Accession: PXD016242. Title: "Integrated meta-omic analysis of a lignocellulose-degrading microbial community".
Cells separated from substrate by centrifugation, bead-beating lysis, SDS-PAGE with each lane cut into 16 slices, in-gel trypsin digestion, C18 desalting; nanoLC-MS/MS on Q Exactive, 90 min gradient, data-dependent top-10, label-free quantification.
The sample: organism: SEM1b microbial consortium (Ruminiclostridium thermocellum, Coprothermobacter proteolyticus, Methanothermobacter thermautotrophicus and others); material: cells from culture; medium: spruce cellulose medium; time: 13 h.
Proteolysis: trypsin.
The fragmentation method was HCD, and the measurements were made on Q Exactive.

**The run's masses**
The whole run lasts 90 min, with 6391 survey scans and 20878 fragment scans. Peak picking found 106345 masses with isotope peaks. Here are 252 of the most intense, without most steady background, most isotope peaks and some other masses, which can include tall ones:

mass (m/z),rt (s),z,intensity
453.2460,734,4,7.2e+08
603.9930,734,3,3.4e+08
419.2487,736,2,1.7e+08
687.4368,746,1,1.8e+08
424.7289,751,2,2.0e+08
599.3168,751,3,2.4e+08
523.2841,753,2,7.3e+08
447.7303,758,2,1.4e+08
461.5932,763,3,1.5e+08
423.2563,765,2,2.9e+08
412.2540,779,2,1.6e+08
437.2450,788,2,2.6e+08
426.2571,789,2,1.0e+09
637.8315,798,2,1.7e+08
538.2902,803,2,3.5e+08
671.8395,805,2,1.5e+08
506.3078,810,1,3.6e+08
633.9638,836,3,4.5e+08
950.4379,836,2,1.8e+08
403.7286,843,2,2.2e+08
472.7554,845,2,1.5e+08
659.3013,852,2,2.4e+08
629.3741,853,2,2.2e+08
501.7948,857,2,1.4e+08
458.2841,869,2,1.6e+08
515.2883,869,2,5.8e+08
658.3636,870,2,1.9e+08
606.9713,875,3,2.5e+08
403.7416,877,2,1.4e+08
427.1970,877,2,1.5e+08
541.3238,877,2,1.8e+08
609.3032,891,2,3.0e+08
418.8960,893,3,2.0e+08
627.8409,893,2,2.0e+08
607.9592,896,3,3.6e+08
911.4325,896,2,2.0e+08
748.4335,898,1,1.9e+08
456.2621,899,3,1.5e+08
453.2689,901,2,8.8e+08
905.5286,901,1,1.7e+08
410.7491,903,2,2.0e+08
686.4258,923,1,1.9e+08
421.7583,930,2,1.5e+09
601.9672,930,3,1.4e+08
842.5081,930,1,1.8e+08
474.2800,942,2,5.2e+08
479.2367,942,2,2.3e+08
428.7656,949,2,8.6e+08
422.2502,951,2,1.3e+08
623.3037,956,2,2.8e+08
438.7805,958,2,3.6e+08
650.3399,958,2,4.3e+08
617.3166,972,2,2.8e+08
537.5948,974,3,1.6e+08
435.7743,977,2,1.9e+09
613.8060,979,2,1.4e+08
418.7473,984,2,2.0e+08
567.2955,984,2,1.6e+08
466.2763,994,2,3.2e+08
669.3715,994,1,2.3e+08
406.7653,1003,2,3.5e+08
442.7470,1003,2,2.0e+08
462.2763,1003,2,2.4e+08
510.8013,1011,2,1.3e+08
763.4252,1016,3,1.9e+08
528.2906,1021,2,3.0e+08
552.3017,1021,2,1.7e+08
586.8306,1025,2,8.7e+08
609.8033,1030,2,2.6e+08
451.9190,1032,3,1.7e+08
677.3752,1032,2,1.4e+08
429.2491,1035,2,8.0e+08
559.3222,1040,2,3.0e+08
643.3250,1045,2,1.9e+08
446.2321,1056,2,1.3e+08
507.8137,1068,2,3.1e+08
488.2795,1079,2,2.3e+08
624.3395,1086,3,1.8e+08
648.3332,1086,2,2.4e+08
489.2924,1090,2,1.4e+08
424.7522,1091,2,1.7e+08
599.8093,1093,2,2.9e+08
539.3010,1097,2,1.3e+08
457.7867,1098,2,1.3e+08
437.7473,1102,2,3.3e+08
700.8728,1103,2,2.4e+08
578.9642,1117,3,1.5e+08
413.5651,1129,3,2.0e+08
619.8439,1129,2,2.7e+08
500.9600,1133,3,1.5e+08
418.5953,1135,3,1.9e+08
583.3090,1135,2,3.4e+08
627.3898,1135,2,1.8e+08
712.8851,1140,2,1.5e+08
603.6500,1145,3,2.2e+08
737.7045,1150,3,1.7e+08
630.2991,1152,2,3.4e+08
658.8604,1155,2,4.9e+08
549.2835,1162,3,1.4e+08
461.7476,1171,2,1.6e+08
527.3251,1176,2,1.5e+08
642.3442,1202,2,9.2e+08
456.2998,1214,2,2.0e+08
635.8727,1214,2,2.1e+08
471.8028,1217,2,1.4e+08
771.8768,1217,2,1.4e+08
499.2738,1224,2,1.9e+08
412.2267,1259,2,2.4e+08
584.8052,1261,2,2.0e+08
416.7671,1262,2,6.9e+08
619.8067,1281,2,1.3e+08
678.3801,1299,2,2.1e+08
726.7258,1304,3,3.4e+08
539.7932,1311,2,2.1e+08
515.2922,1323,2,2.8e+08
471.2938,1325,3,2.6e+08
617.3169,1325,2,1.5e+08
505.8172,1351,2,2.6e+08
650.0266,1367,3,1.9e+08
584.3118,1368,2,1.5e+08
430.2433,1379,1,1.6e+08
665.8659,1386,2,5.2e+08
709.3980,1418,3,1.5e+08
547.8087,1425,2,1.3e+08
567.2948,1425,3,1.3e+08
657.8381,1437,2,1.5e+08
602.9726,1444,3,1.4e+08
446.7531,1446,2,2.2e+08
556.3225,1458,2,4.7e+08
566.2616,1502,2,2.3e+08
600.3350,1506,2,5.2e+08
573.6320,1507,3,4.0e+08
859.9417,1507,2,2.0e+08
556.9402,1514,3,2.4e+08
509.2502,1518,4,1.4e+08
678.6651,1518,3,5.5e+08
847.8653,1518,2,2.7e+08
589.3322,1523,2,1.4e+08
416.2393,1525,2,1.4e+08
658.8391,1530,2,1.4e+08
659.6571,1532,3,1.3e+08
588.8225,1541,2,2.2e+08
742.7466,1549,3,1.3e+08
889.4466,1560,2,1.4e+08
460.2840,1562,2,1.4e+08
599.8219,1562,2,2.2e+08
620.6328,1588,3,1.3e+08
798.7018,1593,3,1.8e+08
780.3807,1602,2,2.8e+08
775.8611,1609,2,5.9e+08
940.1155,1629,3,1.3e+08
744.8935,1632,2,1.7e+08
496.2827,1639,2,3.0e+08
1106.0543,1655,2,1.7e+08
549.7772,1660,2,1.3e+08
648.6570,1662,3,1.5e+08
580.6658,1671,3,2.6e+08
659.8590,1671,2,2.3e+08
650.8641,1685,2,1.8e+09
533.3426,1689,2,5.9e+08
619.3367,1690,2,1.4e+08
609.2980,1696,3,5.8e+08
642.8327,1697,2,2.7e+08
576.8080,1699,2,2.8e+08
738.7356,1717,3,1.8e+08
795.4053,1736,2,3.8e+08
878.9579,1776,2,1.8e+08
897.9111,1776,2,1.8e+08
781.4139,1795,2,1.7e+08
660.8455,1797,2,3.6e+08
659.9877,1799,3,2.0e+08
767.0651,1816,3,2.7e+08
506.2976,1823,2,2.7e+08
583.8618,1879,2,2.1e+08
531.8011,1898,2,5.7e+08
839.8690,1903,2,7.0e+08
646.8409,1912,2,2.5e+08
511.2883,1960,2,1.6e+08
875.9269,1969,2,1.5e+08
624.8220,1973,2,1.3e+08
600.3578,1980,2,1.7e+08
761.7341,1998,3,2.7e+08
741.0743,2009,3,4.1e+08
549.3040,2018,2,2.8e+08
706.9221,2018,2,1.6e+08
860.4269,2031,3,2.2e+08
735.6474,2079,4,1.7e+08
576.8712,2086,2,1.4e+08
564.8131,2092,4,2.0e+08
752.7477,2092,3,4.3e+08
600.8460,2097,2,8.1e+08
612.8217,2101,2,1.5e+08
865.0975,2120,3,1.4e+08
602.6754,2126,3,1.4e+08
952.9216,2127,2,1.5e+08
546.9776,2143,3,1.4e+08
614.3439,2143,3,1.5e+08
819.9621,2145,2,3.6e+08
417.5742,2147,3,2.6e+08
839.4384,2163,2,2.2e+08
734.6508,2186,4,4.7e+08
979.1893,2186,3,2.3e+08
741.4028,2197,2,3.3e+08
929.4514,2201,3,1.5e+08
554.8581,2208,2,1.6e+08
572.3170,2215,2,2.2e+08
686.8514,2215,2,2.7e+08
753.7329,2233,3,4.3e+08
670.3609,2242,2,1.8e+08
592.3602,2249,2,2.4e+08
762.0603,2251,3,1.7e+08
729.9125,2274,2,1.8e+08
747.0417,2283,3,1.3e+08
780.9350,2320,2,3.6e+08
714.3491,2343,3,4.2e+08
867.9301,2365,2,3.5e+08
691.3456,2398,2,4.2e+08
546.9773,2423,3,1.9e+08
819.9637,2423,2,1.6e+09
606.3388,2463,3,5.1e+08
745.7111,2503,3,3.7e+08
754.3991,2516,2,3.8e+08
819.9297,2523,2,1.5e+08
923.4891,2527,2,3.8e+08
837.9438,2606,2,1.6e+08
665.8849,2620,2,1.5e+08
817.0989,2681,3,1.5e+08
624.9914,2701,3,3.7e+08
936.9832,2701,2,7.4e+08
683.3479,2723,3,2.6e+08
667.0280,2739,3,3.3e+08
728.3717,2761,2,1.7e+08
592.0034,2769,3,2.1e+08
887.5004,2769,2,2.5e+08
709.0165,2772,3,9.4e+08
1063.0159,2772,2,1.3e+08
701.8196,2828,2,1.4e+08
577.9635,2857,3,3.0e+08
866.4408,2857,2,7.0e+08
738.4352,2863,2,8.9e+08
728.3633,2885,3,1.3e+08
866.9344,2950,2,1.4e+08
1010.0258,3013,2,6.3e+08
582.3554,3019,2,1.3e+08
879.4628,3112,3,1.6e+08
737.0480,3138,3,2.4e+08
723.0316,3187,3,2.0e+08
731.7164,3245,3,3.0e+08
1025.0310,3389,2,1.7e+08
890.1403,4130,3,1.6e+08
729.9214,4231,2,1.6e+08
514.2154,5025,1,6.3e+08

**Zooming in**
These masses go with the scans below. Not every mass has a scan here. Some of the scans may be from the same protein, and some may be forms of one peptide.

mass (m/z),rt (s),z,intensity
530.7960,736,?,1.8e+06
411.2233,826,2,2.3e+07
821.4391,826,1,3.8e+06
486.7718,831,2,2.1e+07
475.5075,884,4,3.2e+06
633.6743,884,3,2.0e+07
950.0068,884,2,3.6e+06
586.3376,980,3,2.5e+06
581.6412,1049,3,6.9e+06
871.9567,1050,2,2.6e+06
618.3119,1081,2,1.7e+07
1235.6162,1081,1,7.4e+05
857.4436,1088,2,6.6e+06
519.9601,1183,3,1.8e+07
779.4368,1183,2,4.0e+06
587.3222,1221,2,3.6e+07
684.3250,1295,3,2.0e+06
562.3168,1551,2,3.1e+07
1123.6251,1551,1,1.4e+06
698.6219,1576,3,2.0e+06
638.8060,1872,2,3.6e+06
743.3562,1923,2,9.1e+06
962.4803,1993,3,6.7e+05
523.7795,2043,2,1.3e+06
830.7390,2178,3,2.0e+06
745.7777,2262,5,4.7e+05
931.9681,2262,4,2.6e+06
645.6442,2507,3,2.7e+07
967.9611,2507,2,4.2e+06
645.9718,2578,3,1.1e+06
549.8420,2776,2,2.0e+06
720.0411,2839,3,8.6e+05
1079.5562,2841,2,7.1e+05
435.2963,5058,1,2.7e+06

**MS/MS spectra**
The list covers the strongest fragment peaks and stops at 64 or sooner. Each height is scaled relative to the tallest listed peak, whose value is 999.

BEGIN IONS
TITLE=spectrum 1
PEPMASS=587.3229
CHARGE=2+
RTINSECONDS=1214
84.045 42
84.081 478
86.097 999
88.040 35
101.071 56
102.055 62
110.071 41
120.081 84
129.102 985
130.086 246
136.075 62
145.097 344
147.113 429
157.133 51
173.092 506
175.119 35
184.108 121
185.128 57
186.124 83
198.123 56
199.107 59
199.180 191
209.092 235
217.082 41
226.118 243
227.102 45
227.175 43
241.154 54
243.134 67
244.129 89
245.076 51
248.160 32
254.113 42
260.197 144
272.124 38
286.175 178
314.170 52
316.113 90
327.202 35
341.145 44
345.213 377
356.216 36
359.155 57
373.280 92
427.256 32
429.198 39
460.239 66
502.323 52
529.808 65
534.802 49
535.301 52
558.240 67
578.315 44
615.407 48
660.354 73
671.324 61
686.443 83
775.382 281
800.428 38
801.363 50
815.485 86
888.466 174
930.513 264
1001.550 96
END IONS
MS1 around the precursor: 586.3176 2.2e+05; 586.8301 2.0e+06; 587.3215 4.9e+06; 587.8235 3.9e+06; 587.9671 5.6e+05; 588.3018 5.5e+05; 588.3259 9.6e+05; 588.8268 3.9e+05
Assignment: TALIDTVDPTK
Reliability: 0.99
Annotation: y1 147.11; y2 248.16; y3 345.21; y4 460.24; y6 660.35; y7 775.38; y8 888.47; y9 1001.55; b2 173.09; b3 286.18; y1-H2O 129.10; y1-NH3 130.09; y3-H2O 327.20; a2 145.10; p-H2O++ 578.32; int(AL-CO) 157.13; int(AL) 185.13; int(PT) 199.11; int(LI-CO) 199.18; int(DT) 217.08; int(LI) 227.18; imm(K-NH3) 84.08; imm(L/I) 86.10; imm(D) 88.04

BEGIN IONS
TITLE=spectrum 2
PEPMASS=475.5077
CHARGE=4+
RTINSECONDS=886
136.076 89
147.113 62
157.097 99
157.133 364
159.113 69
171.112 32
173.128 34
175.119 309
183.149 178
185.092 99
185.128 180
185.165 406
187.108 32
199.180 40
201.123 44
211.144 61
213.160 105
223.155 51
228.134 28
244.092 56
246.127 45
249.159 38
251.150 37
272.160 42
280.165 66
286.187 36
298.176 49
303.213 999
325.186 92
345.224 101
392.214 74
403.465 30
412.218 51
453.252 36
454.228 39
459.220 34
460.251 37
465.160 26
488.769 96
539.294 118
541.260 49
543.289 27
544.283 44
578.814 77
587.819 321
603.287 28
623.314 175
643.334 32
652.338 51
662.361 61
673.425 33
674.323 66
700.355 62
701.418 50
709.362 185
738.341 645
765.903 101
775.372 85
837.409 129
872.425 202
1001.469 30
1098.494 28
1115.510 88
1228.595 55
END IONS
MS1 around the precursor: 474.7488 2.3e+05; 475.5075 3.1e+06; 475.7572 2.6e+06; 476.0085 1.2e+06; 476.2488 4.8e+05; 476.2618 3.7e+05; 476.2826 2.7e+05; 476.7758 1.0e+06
Assignment: ALSPLNEPTASRPFDKR
Reliability: 0.99
Annotation: y1 175.12; y2 303.21; y5 662.36; y7++ 453.25; y8++ 488.77; y9++ 539.29; y10++ 587.82; y10+++ 392.21; y11++ 652.34; y12++ 709.36; y13++ 765.90; y14+++ 543.29; b2 185.13; b3 272.16; y2-NH3 286.19; y10-H2O++ 578.81; y11-H2O++ 643.33; y12-H2O++ 700.36; a2 157.13; int(SP-CO) 157.10; int(LS-CO) 173.13; int(PL-CO) 183.15; int(SP) 185.09; int(LS) 201.12; int(PL) 211.14; int(LN) 228.13; int(NE) 244.09; int(LSP-H2O) 280.17; int(LSP) 298.18; int(PLN) 325.19; int(SPLN) 412.22; int(PLNE) 454.23

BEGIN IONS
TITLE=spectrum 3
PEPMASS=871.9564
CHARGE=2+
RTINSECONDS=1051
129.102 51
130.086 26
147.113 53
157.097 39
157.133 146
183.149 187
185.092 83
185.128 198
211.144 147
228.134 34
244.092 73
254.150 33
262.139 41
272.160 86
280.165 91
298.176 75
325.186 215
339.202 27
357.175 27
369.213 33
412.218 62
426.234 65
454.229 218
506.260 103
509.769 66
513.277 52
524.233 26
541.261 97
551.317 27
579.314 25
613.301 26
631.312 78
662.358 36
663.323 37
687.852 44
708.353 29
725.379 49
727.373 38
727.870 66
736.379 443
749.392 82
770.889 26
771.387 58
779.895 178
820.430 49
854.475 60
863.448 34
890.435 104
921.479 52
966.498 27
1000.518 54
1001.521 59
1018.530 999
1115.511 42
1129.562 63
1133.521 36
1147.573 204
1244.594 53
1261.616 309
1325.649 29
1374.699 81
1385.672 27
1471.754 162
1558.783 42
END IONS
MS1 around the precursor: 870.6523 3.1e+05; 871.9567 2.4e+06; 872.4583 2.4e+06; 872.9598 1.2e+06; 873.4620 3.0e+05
Against scan 2, this peptide measures about 156.10 Da lighter. Shared peaks include scan 2's b2 and b3. Shifted by that mass, divided by the ion's charge: that scan's y2 to 147.11 (y1 here), y5 to 506.26 (y4 here), y10++ to 509.77 (y9++ here), y12++ to 631.31 (y11++ here), y13++ to 687.85 (y12++ here).
Assignment: ALSPLNEPTASRPFDK
Reliability: 0.99
Annotation: y1 147.11; y2 262.14; y4 506.26; y5 662.36; y6 749.39; y7 820.43; y8 921.48; y9 1018.53; y9++ 509.77; y10 1147.57; y11 1261.62; y11++ 631.31; y12 1374.70; y12++ 687.85; y13 1471.75; y13++ 736.38; y14 1558.78; y14++ 779.90; b2 185.13; b3 272.16; b4 369.21; b7 725.38; y1-H2O 129.10; y1-NH3 130.09; y9-H2O 1000.52; y10-H2O 1129.56; y11-NH3 1244.59; y13-H2O++ 727.37; y13-NH3++ 727.87; y14-H2O++ 770.89; y14-NH3++ 771.39; b3-H2O 254.15; b6-NH3 579.31; b7-NH3 708.35; a2 157.13; p-NH3++ 863.45; int(SP-CO) 157.10; int(PL-CO) 183.15; int(SP) 185.09; int(PL) 211.14; int(LN) 228.13; int(NE) 244.09; int(LSP-H2O) 280.17; int(LSP) 298.18; int(PLN) 325.19; int(LNE) 357.18; int(SPLN) 412.22; int(PLNE) 454.23; int(PTASR) 513.28; y9-H2O M+1 1001.52

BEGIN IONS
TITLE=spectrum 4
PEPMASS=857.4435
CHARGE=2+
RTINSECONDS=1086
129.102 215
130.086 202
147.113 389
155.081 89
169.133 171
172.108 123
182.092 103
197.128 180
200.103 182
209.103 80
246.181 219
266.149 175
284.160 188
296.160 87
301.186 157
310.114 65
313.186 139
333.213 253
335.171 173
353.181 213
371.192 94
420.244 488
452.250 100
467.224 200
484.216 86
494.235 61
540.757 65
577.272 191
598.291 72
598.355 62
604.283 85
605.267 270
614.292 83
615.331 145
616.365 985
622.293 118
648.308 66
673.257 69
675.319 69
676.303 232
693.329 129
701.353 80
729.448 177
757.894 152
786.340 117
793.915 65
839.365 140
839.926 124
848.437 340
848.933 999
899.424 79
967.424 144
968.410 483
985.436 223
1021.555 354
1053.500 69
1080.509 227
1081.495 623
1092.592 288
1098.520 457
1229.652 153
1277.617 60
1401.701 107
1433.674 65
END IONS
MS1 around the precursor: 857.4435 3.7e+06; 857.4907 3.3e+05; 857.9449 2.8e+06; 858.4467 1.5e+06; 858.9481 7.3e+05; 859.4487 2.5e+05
Assignment: QALGDHAYEIPVSSVK
Reliability: 0.99
Annotation: y1 147.11; y2 246.18; y3 333.21; y4 420.24; y6 616.37; y7 729.45; y9 1021.56; y10 1092.59; y11 1229.65; y11++ 615.33; y13 1401.70; y13++ 701.35; y14++ 757.89; b2 200.10; b3 313.19; b6 622.29; b7 693.33; b9 985.44; b10 1098.52; b11++ 598.29; y1-H2O 129.10; y1-NH3 130.09; y6-H2O 598.36; b2-H2O 182.09; b3-NH3 296.16; b4-NH3 353.18; b5-H2O 467.22; b6-H2O 604.28; b6-NH3 605.27; b7-H2O 675.32; b7-NH3 676.30; b8-NH3 839.37; b9-H2O 967.42; b9-NH3 968.41; b9-H2O++ 484.22; b10-H2O 1080.51; b10-NH3 1081.50; b10-H2O++ 540.76; b12-NH3 1277.62; a2 172.11; p-H2O++ 848.44; p-NH3++ 848.93; int(PV-CO) 169.13; int(PV) 197.13; int(HA) 209.10; int(PVS-H2O) 266.15; int(PVS) 284.16; int(GDH) 310.11; int(PVSS) 371.19

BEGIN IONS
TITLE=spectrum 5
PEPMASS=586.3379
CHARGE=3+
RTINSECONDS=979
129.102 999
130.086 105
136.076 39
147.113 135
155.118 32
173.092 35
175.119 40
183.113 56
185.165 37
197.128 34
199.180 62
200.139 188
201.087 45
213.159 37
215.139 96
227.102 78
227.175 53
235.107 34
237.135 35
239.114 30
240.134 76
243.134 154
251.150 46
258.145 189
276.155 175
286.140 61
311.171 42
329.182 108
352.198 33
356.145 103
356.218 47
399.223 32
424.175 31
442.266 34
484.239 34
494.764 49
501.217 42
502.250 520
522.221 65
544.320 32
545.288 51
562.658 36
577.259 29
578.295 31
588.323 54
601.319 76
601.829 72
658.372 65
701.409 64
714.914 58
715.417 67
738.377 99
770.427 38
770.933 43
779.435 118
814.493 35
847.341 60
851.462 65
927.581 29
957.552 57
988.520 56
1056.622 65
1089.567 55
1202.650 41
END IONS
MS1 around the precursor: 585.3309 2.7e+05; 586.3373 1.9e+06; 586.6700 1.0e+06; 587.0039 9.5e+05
Assignment: AKELILTHLHVPEEK
Reliability: 0.99
Annotation: y1 147.11; y2 276.16; y4 502.25; y5 601.32; y6 738.38; y7 851.46; y8 988.52; y8++ 494.76; y9 1089.57; y9++ 545.29; y10 1202.65; y10++ 601.83; y11++ 658.37; y12++ 714.91; y13++ 779.44; y14+++ 562.66; b2 200.14; b3 329.18; b4 442.27; y1-H2O 129.10; y1-NH3 130.09; y2-H2O 258.15; y4-H2O 484.24; y13-H2O++ 770.43; b2-NH3 183.11; b3-H2O 311.17; int(VP) 197.13; int(LI-CO) 199.18; int(LT) 215.14; int(PE) 227.10; int(LI) 227.18; int(HV) 237.14; int(TH) 239.11; int(EL) 243.13; int(HL) 251.15; int(LTH) 352.20; int(PEE) 356.15; int(ELI) 356.22; y12++ M+1 715.42; y13-H2O++ M+1 770.93

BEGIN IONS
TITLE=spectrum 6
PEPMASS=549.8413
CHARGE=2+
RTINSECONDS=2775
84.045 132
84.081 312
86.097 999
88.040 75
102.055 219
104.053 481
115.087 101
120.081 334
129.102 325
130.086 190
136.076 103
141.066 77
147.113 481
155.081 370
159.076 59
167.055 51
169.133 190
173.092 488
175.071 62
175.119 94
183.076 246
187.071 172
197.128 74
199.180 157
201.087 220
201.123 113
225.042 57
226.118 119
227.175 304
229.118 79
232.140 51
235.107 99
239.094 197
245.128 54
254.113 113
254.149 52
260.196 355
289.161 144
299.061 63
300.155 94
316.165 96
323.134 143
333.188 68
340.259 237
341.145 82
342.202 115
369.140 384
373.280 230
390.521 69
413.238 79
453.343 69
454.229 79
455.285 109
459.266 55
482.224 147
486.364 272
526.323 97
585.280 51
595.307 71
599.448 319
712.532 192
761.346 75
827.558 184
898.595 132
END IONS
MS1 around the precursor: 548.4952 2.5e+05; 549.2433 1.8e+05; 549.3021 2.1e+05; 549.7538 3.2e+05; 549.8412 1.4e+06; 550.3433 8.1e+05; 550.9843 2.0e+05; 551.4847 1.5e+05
Assignment: EAADLLLLLK
Reliability: 0.99
Annotation: y1 147.11; y2 260.20; y3 373.28; y4 486.36; y5 599.45; y6 712.53; y7 827.56; y8 898.60; b2 201.09; y1-H2O 129.10; y1-NH3 130.09; b2-H2O 183.08; b3-H2O 254.11; b4-H2O 369.14; b5-H2O 482.22; b6-H2O 595.31; a1 102.06; a2 173.09; int(AD-CO) 159.08; int(AD) 187.07; int(LL-CO) 199.18; int(DL-CO) 201.12; int(LL) 227.18; int(DL) 229.12; int(ADL) 300.16; int(LLL) 340.26; int(DLL) 342.20; int(ADLL) 413.24; int(LLLL) 453.34; int(DLLL) 455.29; imm(E-H2O) 84.05; imm(K-NH3) 84.08; imm(L/I) 86.10; imm(D) 88.04

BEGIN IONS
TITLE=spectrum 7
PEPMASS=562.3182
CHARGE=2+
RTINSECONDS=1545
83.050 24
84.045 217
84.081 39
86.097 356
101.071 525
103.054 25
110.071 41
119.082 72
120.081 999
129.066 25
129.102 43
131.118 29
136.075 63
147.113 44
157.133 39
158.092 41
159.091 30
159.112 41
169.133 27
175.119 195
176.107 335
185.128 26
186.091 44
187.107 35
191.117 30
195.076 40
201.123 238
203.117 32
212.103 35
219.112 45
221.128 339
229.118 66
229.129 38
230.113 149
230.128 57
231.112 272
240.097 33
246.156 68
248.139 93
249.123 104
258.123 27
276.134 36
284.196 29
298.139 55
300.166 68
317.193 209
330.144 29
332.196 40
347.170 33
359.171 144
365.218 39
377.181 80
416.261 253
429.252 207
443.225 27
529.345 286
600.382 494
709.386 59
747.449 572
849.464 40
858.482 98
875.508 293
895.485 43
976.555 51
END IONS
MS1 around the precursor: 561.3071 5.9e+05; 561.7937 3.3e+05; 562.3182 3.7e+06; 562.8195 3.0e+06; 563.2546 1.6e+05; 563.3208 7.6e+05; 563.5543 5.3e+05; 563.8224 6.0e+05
Assignment: FTQFALVAAR
Reliability: 0.99
Annotation: y1 175.12; y2 246.16; y3 317.19; y4 416.26; y5 529.35; y6 600.38; y7 747.45; y8 875.51; y9 976.56; b2 249.12; b3 377.18; y1-NH3 158.09; y2-NH3 229.13; y3-NH3 300.17; y8-NH3 858.48; b2-H2O 231.11; b3-H2O 359.17; a2 221.13; int(AL-CO) 157.13; int(AL) 185.13; int(FA-CO) 191.12; int(TQ-H2O) 212.10; int(FA) 219.11; int(TQ) 230.11; int(QF-CO) 248.14; int(QF) 276.13; int(ALV) 284.20; int(FAL) 332.20; int(QFA) 347.17; imm(Q-NH3) 84.05; imm(L/I) 86.10; imm(Q) 101.07; imm(F) 120.08

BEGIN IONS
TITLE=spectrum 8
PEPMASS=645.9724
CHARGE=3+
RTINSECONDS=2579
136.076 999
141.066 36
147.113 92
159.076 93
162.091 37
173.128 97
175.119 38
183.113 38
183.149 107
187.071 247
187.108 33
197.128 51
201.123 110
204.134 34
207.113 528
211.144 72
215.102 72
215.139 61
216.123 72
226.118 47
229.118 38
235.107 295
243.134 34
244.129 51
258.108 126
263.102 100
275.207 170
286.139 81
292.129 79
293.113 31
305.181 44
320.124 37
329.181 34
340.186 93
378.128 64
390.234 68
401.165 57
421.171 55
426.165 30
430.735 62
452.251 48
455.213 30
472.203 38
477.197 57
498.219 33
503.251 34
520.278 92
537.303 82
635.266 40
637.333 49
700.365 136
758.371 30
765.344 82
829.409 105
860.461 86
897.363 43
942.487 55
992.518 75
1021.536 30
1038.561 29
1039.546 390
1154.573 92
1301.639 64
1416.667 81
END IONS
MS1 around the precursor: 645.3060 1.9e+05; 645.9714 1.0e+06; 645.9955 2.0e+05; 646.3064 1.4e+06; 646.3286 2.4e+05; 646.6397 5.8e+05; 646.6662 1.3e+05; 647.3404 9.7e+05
Assignment: YAGEVDFDPLQ(+0.98)YFDKK
Reliability: 0.99
Annotation: y1 147.11; y2 275.21; y3 390.23; y4 537.30; y5 700.37; y6 829.41; y7 942.49; y8 1039.55; y8++ 520.28; y9 1154.57; y10 1301.64; y11 1416.67; y12++ 758.37; b2 235.11; b3 292.13; b4 421.17; b6 635.27; b8 897.36; y3-NH3++ 187.11; y8-H2O 1021.54; a2 207.11; int(GE-CO) 159.08; int(PL-CO) 183.15; int(GE) 187.07; int(EV-CO) 201.12; int(PL) 211.14; int(VD) 215.10; int(LQ(+0.98)-CO) 215.14; int(EV) 229.12; int(LQ(+0.98)) 243.13; int(DK) 244.13; int(AGE) 258.11; int(DF) 263.10; int(GEV) 286.14; int(Q(+0.98)Y) 293.11; int(PLQ(+0.98)) 340.19; int(DFD) 378.13; int(GEVD) 401.17; int(YFD) 426.17; int(DPLQ(+0.98)) 455.21; int(VDFD) 477.20; int(PLQ(+0.98)Y) 503.25; int(PLQ(+0.98)YFD) 765.34; imm(Y) 136.08

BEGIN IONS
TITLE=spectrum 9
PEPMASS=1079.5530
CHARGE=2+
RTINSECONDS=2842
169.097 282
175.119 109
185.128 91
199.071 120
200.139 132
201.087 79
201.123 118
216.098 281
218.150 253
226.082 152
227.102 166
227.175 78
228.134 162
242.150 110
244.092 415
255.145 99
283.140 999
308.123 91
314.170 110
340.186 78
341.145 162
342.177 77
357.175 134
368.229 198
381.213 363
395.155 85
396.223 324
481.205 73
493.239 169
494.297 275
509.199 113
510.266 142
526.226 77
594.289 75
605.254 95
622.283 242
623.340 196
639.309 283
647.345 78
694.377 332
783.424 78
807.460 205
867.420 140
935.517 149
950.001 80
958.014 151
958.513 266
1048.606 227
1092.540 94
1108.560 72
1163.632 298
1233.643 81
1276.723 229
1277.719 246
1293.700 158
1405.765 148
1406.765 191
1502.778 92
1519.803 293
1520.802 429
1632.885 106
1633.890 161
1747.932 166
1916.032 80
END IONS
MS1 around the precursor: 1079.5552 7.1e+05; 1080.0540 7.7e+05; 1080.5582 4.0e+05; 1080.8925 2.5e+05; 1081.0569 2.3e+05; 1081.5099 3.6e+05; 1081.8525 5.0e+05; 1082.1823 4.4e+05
Assignment: NEPANLNELDLQLAELYAK
Reliability: 0.99
Annotation: y2 218.15; y3 381.21; y4 494.30; y5 623.34; y6 694.38; y7 807.46; y8 935.52; y9 1048.61; y10 1163.63; y11 1276.72; y12 1405.77; y13 1519.80; y14 1632.89; y17++ 958.01; b2 244.09; b3 341.15; b5 526.23; b6 639.31; y2-H2O 200.14; y2-NH3 201.12; y13-NH3 1502.78; b2-H2O 226.08; b4-NH3 395.16; b5-NH3 509.20; b6-NH3 622.28; a2 216.10; int(PA) 169.10; int(LA) 185.13; int(AE) 201.09; int(EP) 227.10; int(NL) 228.13; int(LQ) 242.15; int(PAN) 283.14; int(LAE) 314.17; int(NLN) 342.18; int(LNE) 357.18; int(PANL) 396.22; int(PANLN) 510.27; y17++ M+1 958.51; y11 M+1 1277.72; y12 M+1 1406.77; y13 M+1 1520.80; y14 M+1 1633.89

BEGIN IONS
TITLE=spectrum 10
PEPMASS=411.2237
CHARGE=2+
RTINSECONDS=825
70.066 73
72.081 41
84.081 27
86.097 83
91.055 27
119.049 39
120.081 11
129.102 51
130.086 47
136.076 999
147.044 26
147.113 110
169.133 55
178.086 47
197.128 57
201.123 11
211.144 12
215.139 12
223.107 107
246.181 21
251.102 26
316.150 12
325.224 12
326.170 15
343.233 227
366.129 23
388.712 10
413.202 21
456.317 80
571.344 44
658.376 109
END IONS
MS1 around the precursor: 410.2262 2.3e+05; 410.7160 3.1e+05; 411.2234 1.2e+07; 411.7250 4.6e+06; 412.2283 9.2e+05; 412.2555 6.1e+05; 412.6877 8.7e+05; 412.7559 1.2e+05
Assignment: YSDLPVK
Reliability: 0.99
Annotation: y1 147.11; y2 246.18; y3 343.23; y4 456.32; y5 571.34; y6 658.38; b2 251.10; b3 366.13; y1-H2O 129.10; y1-NH3 130.09; y3-H2O 325.22; a2 223.11; int(PV-CO) 169.13; int(PV) 197.13; int(LP) 211.14; int(SDL) 316.15; int(DLP) 326.17; int(SDLP) 413.20; imm(P) 70.07; imm(V) 72.08; imm(K-NH3) 84.08; imm(L/I) 86.10; imm(Y) 136.08

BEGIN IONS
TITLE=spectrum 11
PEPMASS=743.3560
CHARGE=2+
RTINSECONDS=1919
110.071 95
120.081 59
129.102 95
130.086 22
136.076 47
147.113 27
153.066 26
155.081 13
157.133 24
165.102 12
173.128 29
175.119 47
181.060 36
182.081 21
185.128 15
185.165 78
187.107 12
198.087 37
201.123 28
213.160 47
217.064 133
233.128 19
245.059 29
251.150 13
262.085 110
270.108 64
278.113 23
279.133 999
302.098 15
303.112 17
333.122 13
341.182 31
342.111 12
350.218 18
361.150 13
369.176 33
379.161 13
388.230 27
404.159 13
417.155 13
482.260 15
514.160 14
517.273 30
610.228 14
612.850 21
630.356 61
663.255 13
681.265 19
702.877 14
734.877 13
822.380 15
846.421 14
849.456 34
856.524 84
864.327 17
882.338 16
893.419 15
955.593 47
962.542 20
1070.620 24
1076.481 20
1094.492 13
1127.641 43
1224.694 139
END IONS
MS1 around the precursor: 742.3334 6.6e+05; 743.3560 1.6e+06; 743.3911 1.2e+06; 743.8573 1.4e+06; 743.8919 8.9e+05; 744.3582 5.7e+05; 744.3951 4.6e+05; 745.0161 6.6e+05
Assignment: no peptide assigned

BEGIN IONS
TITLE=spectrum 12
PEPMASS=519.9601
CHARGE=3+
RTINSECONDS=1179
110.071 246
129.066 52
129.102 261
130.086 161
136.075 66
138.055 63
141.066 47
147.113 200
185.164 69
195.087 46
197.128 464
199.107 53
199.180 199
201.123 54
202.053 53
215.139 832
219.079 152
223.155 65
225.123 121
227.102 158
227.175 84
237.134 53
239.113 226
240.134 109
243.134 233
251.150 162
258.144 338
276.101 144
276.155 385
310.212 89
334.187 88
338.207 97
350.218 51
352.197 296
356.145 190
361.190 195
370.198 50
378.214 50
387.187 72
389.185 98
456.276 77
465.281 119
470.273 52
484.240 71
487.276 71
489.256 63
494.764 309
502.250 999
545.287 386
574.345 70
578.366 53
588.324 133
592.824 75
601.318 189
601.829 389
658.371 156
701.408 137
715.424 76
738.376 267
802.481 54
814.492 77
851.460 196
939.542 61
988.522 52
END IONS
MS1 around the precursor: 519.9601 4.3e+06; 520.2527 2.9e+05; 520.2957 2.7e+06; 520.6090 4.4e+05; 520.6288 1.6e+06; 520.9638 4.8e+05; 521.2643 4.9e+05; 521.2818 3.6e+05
Compared with scan 5, this peptide measures about 199.13 Da lighter. The peaks in common include scan 5's y5, y6, y7, y8, y8++, y9++, y10++ and y11++. Moved by the same mass: scan 5's b4 to 243.13 (b2 here).
Assignment: ELILTHLHVPEEK
Reliability: 0.99
Annotation: y1 147.11; y2 276.16; y4 502.25; y5 601.32; y6 738.38; y7 851.46; y8 988.52; y8++ 494.76; y9++ 545.29; y10++ 601.83; y11++ 658.37; b2 243.13; y1-H2O 129.10; y1-NH3 130.09; y2-H2O 258.14; y3-H2O 387.19; y4-H2O 484.24; y10-H2O++ 592.82; b2-H2O 225.12; b3-H2O 338.21; b7-H2O 802.48; b8-H2O 939.54; b8-H2O++ 470.27; a2 215.14; int(VP) 197.13; int(PE-CO) 199.11; int(LI-CO) 199.18; int(HL-CO) 223.16; int(PE) 227.10; int(LI) 227.18; int(HV) 237.13; int(TH) 239.11; int(HL) 251.15; int(HVP) 334.19; int(LHV) 350.22; int(LTH) 352.20; int(PEE) 356.15; int(ILTH) 465.28; int(HLHV) 487.28; int(THLH) 489.26; imm(H) 110.07

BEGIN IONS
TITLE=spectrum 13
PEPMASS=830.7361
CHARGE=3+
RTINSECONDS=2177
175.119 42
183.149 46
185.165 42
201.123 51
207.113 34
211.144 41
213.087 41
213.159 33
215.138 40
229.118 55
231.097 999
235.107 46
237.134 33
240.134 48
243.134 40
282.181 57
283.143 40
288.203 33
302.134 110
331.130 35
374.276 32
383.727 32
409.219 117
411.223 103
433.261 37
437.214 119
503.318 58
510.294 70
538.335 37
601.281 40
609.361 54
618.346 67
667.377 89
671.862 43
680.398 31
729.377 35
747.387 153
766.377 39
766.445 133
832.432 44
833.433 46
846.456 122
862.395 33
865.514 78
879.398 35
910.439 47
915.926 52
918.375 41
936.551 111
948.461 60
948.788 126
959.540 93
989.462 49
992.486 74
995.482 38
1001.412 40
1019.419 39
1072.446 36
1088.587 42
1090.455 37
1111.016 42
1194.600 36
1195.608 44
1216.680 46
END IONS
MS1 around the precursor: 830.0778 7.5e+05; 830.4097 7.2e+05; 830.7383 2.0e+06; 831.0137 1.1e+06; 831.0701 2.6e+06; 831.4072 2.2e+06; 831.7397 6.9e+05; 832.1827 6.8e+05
Assignment: GAKPLAEVVAYAATC(+57.02)DAYHVTAPD
Reliability: 0.90
Annotation: y2 231.10; y3 302.13; b6 538.34; b7 667.38; b8 766.45; b8++ 383.73; b9 865.51; b9++ 433.26; b10 936.55; y2-H2O 213.09; b3-NH3 240.13; int(PL-CO) 183.15; int(VT) 201.12; int(AY-CO) 207.11; int(PL) 211.14; int(EV) 229.12; int(AY) 235.11; int(HV) 237.13; int(PLA) 282.18; int(HVTA) 409.22; int(PLAE) 411.22; int(PLAEV) 510.29; int(PLAEVV) 609.36

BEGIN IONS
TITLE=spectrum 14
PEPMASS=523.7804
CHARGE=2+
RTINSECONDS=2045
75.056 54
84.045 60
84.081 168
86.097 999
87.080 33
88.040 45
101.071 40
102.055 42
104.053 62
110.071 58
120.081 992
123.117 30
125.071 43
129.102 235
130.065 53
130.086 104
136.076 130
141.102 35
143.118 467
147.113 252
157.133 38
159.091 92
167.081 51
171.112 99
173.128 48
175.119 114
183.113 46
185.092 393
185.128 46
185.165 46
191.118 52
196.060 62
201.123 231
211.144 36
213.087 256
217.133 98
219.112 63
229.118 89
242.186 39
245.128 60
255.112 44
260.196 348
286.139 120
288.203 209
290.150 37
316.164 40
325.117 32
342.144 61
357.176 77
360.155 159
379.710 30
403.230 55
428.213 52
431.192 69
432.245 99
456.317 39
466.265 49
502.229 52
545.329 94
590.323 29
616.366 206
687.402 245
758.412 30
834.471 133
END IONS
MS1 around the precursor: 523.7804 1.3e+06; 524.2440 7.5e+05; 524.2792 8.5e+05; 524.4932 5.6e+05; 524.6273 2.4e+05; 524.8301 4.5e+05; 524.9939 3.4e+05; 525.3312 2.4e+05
Assignment: DPFAALGDIK
Reliability: 0.99
Annotation: y1 147.11; y2 260.20; y4 432.25; y5 545.33; y6 616.37; y7 687.40; y8 834.47; y9++ 466.27; b2 213.09; b3 360.16; b4 431.19; b5 502.23; y1-H2O 129.10; y1-NH3 130.09; y2-H2O 242.19; b3-H2O 342.14; a1 88.04; a2 185.09; int(LG-CO) 143.12; int(AL-CO) 157.13; int(LG) 171.11; int(AL) 185.13; int(FA-CO) 191.12; int(DI-CO) 201.12; int(PF-CO) 217.13; int(FA) 219.11; int(DI) 229.12; int(PF) 245.13; int(LGD) 286.14; int(FAA) 290.15; int(PFA) 316.16; int(ALGD) 357.18; imm(K-NH3) 84.08; imm(L/I) 86.10; imm(F) 120.08

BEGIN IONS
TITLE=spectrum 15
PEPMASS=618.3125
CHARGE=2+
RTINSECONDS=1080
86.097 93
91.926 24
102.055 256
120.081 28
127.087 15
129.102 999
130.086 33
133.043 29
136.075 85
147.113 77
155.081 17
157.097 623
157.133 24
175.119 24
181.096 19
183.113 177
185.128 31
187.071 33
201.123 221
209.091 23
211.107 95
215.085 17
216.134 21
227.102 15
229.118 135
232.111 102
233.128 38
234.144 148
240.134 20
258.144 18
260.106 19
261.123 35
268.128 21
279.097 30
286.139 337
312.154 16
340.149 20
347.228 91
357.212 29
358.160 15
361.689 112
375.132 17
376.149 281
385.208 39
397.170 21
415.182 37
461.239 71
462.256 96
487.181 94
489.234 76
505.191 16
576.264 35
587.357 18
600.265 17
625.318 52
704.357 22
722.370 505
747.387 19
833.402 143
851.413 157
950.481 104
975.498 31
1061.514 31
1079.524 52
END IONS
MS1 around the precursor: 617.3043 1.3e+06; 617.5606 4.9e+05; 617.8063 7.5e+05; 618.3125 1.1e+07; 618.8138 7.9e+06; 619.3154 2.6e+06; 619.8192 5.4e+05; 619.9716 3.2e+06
Assignment: GVEVQ(+0.98)PYDISK
Reliability: 0.99
Annotation: y1 147.11; y2 234.14; y3 347.23; y4 462.26; y5 625.32; y6 722.37; y6++ 361.69; y7 851.41; y8 950.48; y9 1079.52; b2 157.10; b3 286.14; b4 385.21; y1-NH3 130.09; y2-H2O 216.13; y6-H2O 704.36; y7-H2O 833.40; y9-H2O 1061.51; b3-H2O 268.13; a2 129.10; a3 258.14; a4 357.21; int(IS-H2O) 183.11; int(IS) 201.12; int(VE-H2O) 211.11; int(Q(+0.98)P) 227.10; int(VE) 229.12; int(PY-CO) 233.13; int(PY) 261.12; int(YD) 279.10; int(EVQ(+0.98)-H2O) 340.15; int(EVQ(+0.98)) 358.16; int(PYD) 376.15; int(VQ(+0.98)PY) 489.23; int(Q(+0.98)PYD) 505.19; int(PYDIS) 576.26; imm(L/I) 86.10; imm(E) 102.06; imm(Y) 136.08

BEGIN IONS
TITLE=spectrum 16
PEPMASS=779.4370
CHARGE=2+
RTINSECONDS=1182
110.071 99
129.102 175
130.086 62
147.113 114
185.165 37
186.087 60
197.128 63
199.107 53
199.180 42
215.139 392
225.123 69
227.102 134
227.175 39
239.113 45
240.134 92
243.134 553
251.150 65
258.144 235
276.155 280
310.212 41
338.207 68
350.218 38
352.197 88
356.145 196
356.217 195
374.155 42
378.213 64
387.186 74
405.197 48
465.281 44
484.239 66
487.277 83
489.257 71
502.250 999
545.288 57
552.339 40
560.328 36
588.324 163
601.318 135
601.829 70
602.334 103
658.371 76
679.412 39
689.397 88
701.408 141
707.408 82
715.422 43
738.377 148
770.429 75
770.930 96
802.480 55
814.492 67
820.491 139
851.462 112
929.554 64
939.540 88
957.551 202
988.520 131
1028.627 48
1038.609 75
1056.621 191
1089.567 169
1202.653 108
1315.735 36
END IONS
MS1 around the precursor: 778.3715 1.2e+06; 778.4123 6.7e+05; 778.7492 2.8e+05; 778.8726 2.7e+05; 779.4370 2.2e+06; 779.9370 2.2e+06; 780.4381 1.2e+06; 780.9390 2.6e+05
Same neutral mass as scan 12, in a different charge state and at about the same time. Shared peaks include scan 12's y4, y5, y6, y7, y8, y9++, y10++ and y11++.
Assignment: ELILTHLHVPEEK
Reliability: 0.99
Annotation: y1 147.11; y2 276.16; y3 405.20; y4 502.25; y5 601.32; y6 738.38; y7 851.46; y8 988.52; y9 1089.57; y9++ 545.29; y10 1202.65; y10++ 601.83; y11 1315.74; y11++ 658.37; b2 243.13; b3 356.22; b6 707.41; b7 820.49; b8 957.55; b9 1056.62; y1-H2O 129.10; y1-NH3 130.09; y2-H2O 258.14; y3-H2O 387.19; y4-H2O 484.24; b2-H2O 225.12; b3-H2O 338.21; b5-H2O 552.34; b6-H2O 689.40; b7-H2O 802.48; b8-H2O 939.54; b9-H2O 1038.61; a2 215.14; a6 679.41; a8 929.55; a9 1028.63; p-H2O++ 770.43; int(VP) 197.13; int(PE-CO) 199.11; int(LI-CO) 199.18; int(PE) 227.10; int(LI) 227.18; int(TH) 239.11; int(HL) 251.15; int(LHV) 350.22; int(LTH) 352.20; int(PEE) 356.15; int(ILTH) 465.28; int(HLHV) 487.28; int(THLH) 489.26; imm(H) 110.07; y10++ M+1 602.33; p-H2O++ M+1 770.93

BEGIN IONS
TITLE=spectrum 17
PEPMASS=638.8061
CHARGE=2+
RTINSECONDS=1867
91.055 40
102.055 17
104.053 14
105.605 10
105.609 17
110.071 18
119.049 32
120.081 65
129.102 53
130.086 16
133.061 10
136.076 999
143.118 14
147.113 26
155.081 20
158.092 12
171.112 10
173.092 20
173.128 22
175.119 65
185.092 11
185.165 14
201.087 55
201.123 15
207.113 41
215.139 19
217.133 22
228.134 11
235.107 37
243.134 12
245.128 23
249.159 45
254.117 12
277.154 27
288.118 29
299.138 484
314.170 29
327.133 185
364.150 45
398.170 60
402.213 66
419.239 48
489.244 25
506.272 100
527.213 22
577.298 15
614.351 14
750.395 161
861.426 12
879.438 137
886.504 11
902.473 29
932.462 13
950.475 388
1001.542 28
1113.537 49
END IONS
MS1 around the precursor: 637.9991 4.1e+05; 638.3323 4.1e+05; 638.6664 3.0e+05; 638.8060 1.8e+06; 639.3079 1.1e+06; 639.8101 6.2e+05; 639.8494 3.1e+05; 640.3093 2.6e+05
Assignment: YYAEIMSPFR
Reliability: 0.99
Annotation: y1 175.12; y3 419.24; y4 506.27; y6 750.40; y7 879.44; y8 950.48; y9 1113.54; b2 327.13; b3 398.17; b4 527.21; y1-NH3 158.09; y3-NH3 402.21; y4-NH3 489.24; y7-H2O 861.43; y8-H2O 932.46; a2 299.14; int(AE-CO) 173.09; int(SP) 185.09; int(AE) 201.09; int(YA-CO) 207.11; int(EI-CO) 215.14; int(PF-CO) 217.13; int(YA) 235.11; int(EI) 243.13; int(PF) 245.13; int(AEI) 314.17; int(YAE) 364.15; imm(E) 102.06; imm(M) 104.05; imm(F) 120.08; imm(Y) 136.08

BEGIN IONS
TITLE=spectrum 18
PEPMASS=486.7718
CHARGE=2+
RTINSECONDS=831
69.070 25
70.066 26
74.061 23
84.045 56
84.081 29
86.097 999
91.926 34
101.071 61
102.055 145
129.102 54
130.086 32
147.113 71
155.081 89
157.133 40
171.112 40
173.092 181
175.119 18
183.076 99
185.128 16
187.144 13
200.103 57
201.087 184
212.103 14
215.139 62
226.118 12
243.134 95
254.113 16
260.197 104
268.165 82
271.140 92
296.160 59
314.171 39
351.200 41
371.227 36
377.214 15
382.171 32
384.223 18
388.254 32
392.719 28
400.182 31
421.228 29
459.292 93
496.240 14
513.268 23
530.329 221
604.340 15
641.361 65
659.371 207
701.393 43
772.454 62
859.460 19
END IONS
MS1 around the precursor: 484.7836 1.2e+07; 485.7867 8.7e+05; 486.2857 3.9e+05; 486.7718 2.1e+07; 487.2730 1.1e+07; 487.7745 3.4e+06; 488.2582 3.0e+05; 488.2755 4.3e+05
Assignment: EAIEAAQLK
Reliability: 0.99
Annotation: y1 147.11; y2 260.20; y3 388.25; y4 459.29; y5 530.33; y6 659.37; y7 772.45; b2 201.09; b3 314.17; y1-H2O 129.10; y1-NH3 130.09; y3-NH3 371.23; y6-H2O 641.36; b2-H2O 183.08; b3-H2O 296.16; b5-H2O 496.24; a1 102.06; a2 173.09; int(AI-CO) 157.13; int(AI) 185.13; int(AQ) 200.10; int(IE-CO) 215.14; int(IE) 243.13; int(AAQ) 271.14; int(AAQL) 384.22; int(EAAQ) 400.18; imm(E-H2O) 84.05; imm(K-NH3) 84.08; imm(L/I) 86.10; imm(Q) 101.07

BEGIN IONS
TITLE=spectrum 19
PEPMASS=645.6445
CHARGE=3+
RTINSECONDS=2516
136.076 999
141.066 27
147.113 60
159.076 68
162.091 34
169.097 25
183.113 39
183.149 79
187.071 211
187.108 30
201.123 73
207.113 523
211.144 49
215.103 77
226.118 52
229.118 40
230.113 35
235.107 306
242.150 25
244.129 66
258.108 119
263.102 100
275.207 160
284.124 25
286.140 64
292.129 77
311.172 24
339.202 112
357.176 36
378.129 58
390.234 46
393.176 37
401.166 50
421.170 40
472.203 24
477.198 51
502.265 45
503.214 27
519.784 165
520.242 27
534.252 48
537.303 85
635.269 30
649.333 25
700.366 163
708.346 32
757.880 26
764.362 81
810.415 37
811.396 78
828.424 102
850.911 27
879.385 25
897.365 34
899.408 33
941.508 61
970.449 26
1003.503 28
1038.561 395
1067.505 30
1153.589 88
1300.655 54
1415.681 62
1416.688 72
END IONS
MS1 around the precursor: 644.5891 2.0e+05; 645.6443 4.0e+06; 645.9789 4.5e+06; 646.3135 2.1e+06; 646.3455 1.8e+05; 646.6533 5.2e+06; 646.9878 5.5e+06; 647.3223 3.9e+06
Relative to scan 8, this peptide measures about 0.98 Da lighter. Shared peaks include that scan's b4, b6, b8, y1, y2, y3, y4 and y5. Shifted by that mass, divided by the ion's charge: scan 8's y6 to 828.42, y7 to 941.51, y8 to 1038.56, y8++ to 519.78, y9 to 1153.59.
Assignment: YAGEVDFDPLQYFDKK
Reliability: 0.99
Annotation: y1 147.11; y2 275.21; y3 390.23; y4 537.30; y5 700.37; y6 828.42; y7 941.51; y8 1038.56; y8++ 519.78; y9 1153.59; y10 1300.66; y11 1415.68; y11++ 708.35; y12++ 757.88; y14++ 850.91; b2 235.11; b3 292.13; b4 421.17; b5 520.24; b6 635.27; b8 897.37; y3-NH3++ 187.11; y6-H2O 810.42; y6-NH3 811.40; a2 207.11; a4 393.18; int(GE-CO) 159.08; int(PL-CO) 183.15; int(GE) 187.07; int(EV-CO) 201.12; int(PL) 211.14; int(VD) 215.10; int(EV) 229.12; int(LQ) 242.15; int(DK) 244.13; int(AGE) 258.11; int(DF) 263.10; int(GEV) 286.14; int(PLQ) 339.20; int(AGEV) 357.18; int(DFD) 378.13; int(GEVD) 401.17; int(VDFD) 477.20; int(PLQY) 502.27; int(PLQYF) 649.33; int(PLQYFD) 764.36; imm(Y) 136.08; y11 M+1 1416.69

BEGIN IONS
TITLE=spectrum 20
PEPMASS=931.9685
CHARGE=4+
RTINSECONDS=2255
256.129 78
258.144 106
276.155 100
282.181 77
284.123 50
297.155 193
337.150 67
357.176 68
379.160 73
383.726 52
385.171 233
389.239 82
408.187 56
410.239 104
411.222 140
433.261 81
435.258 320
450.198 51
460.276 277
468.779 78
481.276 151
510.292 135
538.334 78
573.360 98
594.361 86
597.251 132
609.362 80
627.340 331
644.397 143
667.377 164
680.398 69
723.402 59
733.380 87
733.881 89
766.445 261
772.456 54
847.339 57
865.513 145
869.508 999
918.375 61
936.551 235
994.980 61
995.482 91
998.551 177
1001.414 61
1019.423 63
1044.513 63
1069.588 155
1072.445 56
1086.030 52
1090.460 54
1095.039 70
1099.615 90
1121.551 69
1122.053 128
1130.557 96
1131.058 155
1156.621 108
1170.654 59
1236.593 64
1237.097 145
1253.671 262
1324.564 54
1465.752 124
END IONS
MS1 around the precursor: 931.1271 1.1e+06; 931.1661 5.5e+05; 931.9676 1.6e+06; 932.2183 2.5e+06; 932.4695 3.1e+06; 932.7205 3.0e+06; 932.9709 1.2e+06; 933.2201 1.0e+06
Relative to scan 13, the neutral mass is about 1234.66 Da heavier. The peaks in common include that scan's b6, b7, b8, b8++, b9, b9++ and b10. Shifted by that mass: that scan's y2 to 1465.75 (y14 here).
Assignment: GAKPLAEVVAYAATC(+57.02)DAYHVTAPDPSAEPQAIAIEK
Reliability: 0.99
Annotation: y2 276.16; y3 389.24; y4 460.28; y5 573.36; y6 644.40; y7 772.46; y8 869.51; y8++ 435.26; y9 998.55; y10 1069.59; y11 1156.62; y12 1253.67; y12++ 627.34; y14 1465.75; y14++ 733.38; b6 538.33; b7 667.38; b8 766.45; b8++ 383.73; b9 865.51; b9++ 433.26; b10 936.55; b10++ 468.78; b11 1099.62; b12 1170.65; b19++ 994.98; b20++ 1044.51; b21++ 1095.04; b22++ 1130.56; b24++ 1236.59; y2-H2O 258.14; b21-H2O++ 1086.03; b22-H2O++ 1121.55; b22-NH3++ 1122.05; int(PSA) 256.13; int(PLA) 282.18; int(APD) 284.12; int(PQA) 297.16; int(TAPD) 385.17; int(PQAI) 410.24; int(PLAE) 411.22; int(PQAIA) 481.28; int(PLAEV) 510.29; int(PQAIAI) 594.36; int(PDPSAE) 597.25; int(PLAEVV) 609.36; y14++ M+1 733.88; b19++ M+1 995.48; b22++ M+1 1131.06; b24++ M+1 1237.10

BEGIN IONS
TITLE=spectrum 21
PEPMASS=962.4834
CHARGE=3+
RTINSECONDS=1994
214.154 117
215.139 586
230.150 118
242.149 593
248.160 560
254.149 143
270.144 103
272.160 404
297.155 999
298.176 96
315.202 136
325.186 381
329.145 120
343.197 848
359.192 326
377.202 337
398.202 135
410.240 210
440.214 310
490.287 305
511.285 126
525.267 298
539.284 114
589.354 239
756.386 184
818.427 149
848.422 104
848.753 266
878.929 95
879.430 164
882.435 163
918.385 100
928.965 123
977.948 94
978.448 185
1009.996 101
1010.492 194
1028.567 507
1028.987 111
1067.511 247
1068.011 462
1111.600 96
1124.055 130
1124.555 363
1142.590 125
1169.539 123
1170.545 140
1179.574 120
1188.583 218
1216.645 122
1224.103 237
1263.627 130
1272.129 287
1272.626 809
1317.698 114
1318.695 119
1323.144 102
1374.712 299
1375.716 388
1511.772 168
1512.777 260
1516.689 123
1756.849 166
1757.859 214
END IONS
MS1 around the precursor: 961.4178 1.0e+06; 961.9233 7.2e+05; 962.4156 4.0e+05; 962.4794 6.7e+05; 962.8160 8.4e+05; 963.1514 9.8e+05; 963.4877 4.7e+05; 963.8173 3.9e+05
Assignment: AGITPAQIDYVC(+71.04)AHGTSTPLNDVIETK
Reliability: 0.75
Next best: anything else - 0.25
Annotation: y2 248.16; y3 377.20; y4 490.29; y5 589.35; y7 818.43; y9 1028.57; y11 1216.65; y12 1317.70; y13 1374.71; y14 1511.77; y14++ 756.39; y18++ 1010.00; y19++ 1067.51; y20++ 1124.06; y23++ 1272.13; b3 242.15; b4 343.20; b6 511.29; b17 1756.85; b17++ 878.93; y2-H2O 230.15; y3-H2O 359.19; y21-NH3++ 1179.57; y23-NH3++ 1263.63; b4-H2O 325.19; a3 214.15; a4 315.20; int(IT) 215.14; int(GIT-H2O) 254.15; int(TPA) 270.14; int(GIT) 272.16; int(PAQ) 297.16; int(NDV) 329.15; int(TPAQ) 398.20; int(PAQI) 410.24; int(PLND) 440.21; int(PAQID) 525.27; int(PLNDV) 539.28; b17++ M+1 879.43; y18++ M+1 1010.49; y19++ M+1 1068.01; y23++ M+1 1272.63; y12 M+1 1318.70; y13 M+1 1375.72; y14 M+1 1512.78; b17 M+1 1757.86

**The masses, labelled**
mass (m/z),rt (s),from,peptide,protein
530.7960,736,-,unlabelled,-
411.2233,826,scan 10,YSDLPVK,fabF
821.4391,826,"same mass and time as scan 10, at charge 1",YSDLPVK,fabF
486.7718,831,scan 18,EAIEAAQLK,fabF
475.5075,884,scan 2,ALSPLNEPTASRPFDKR,fabF
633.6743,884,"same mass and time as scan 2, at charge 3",ALSPLNEPTASRPFDKR,fabF
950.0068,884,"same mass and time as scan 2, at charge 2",ALSPLNEPTASRPFDKR,fabF
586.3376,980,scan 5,AKELILTHLHVPEEK,Nitric oxide reductase (Type A flavoprotein FprA) (FMNprotein fprA) (Flavoprotein A) (B5Y6Y8)
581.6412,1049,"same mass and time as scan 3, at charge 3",ALSPLNEPTASRPFDK,fabF
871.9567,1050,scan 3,ALSPLNEPTASRPFDK,fabF
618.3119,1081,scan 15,GVEVQ(+0.98)PYDISK,Nitric oxide reductase (Type A flavoprotein FprA) (FMNprotein fprA) (Flavoprotein A) (B5Y6Y8)
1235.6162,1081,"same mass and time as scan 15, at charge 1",GVEVQ(+0.98)PYDISK,Nitric oxide reductase (Type A flavoprotein FprA) (FMNprotein fprA) (Flavoprotein A) (B5Y6Y8)
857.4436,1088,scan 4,QALGDHAYEIPVSSVK,fabF
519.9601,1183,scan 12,ELILTHLHVPEEK,Nitric oxide reductase (Type A flavoprotein FprA) (FMNprotein fprA) (Flavoprotein A) (B5Y6Y8)
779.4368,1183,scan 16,ELILTHLHVPEEK,Nitric oxide reductase (Type A flavoprotein FprA) (FMNprotein fprA) (Flavoprotein A) (B5Y6Y8)
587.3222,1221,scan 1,TALIDTVDPTK,Nitric oxide reductase (Type A flavoprotein FprA) (FMNprotein fprA) (Flavoprotein A) (B5Y6Y8)
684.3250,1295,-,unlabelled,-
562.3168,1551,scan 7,FTQFALVAAR,fabF
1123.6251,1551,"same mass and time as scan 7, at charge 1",FTQFALVAAR,fabF
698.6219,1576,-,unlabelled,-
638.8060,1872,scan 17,YYAEIMSPFR,Nitric oxide reductase (Type A flavoprotein FprA) (FMNprotein fprA) (Flavoprotein A) (B5Y6Y8)
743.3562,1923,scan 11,unlabelled,-
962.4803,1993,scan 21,AGITPAQIDYVC(+71.04)AHGTSTPLNDVIETK (uncertain),"fabF, if the peptide is right"
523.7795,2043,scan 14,DPFAALGDIK,hisD
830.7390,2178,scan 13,GAKPLAEVVAYAATC(+57.02)DAYHVTAPD,fabF
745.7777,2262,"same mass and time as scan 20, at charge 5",GAKPLAEVVAYAATC(+57.02)DAYHVTAPDPSAEPQAIAIEK,fabF
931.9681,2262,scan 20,GAKPLAEVVAYAATC(+57.02)DAYHVTAPDPSAEPQAIAIEK,fabF
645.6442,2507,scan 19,YAGEVDFDPLQYFDKK,fabF
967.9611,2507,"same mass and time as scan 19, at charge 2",YAGEVDFDPLQYFDKK,fabF
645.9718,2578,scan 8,YAGEVDFDPLQ(+0.98)YFDKK,fabF
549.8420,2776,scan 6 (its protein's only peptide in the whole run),EAADLLLLLK,Tetratricopeptide TPR_1 repeat-containing protein (A3DF86) (rests on one peptide)
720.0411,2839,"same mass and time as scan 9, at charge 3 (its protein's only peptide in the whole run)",NEPANLNELDLQLAELYAK,DHH family (B5Y925) (rests on one peptide)
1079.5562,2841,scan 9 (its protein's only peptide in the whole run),NEPANLNELDLQLAELYAK,DHH family (B5Y925) (rests on one peptide)
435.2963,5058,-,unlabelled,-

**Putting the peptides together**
- Scans 1, 5, 12, 15, 16 and 17: 5 peptides of Nitric oxide reductase (Type A flavoprotein FprA) (FMNprotein fprA) (Flavoprotein A) (COPRO5265_0164, B5Y6Y8, Coprothermobacter proteolyticus). These scans cover residues 46-56, 104-118, 189-198 and 272-282 of its 393 residues.
- Scans 2, 3, 4, 7, 8, 10, 13, 18, 19 and 20: 9 peptides of 3-oxoacyl-[acyl-carrier-protein] synthase 2 (fabF, B5Y774, Coprothermobacter proteolyticus). These scans cover residues 39-61, 69-87, 202-218, 243-278 and 313-328 of its 406 residues. Scan 21 may belong here too.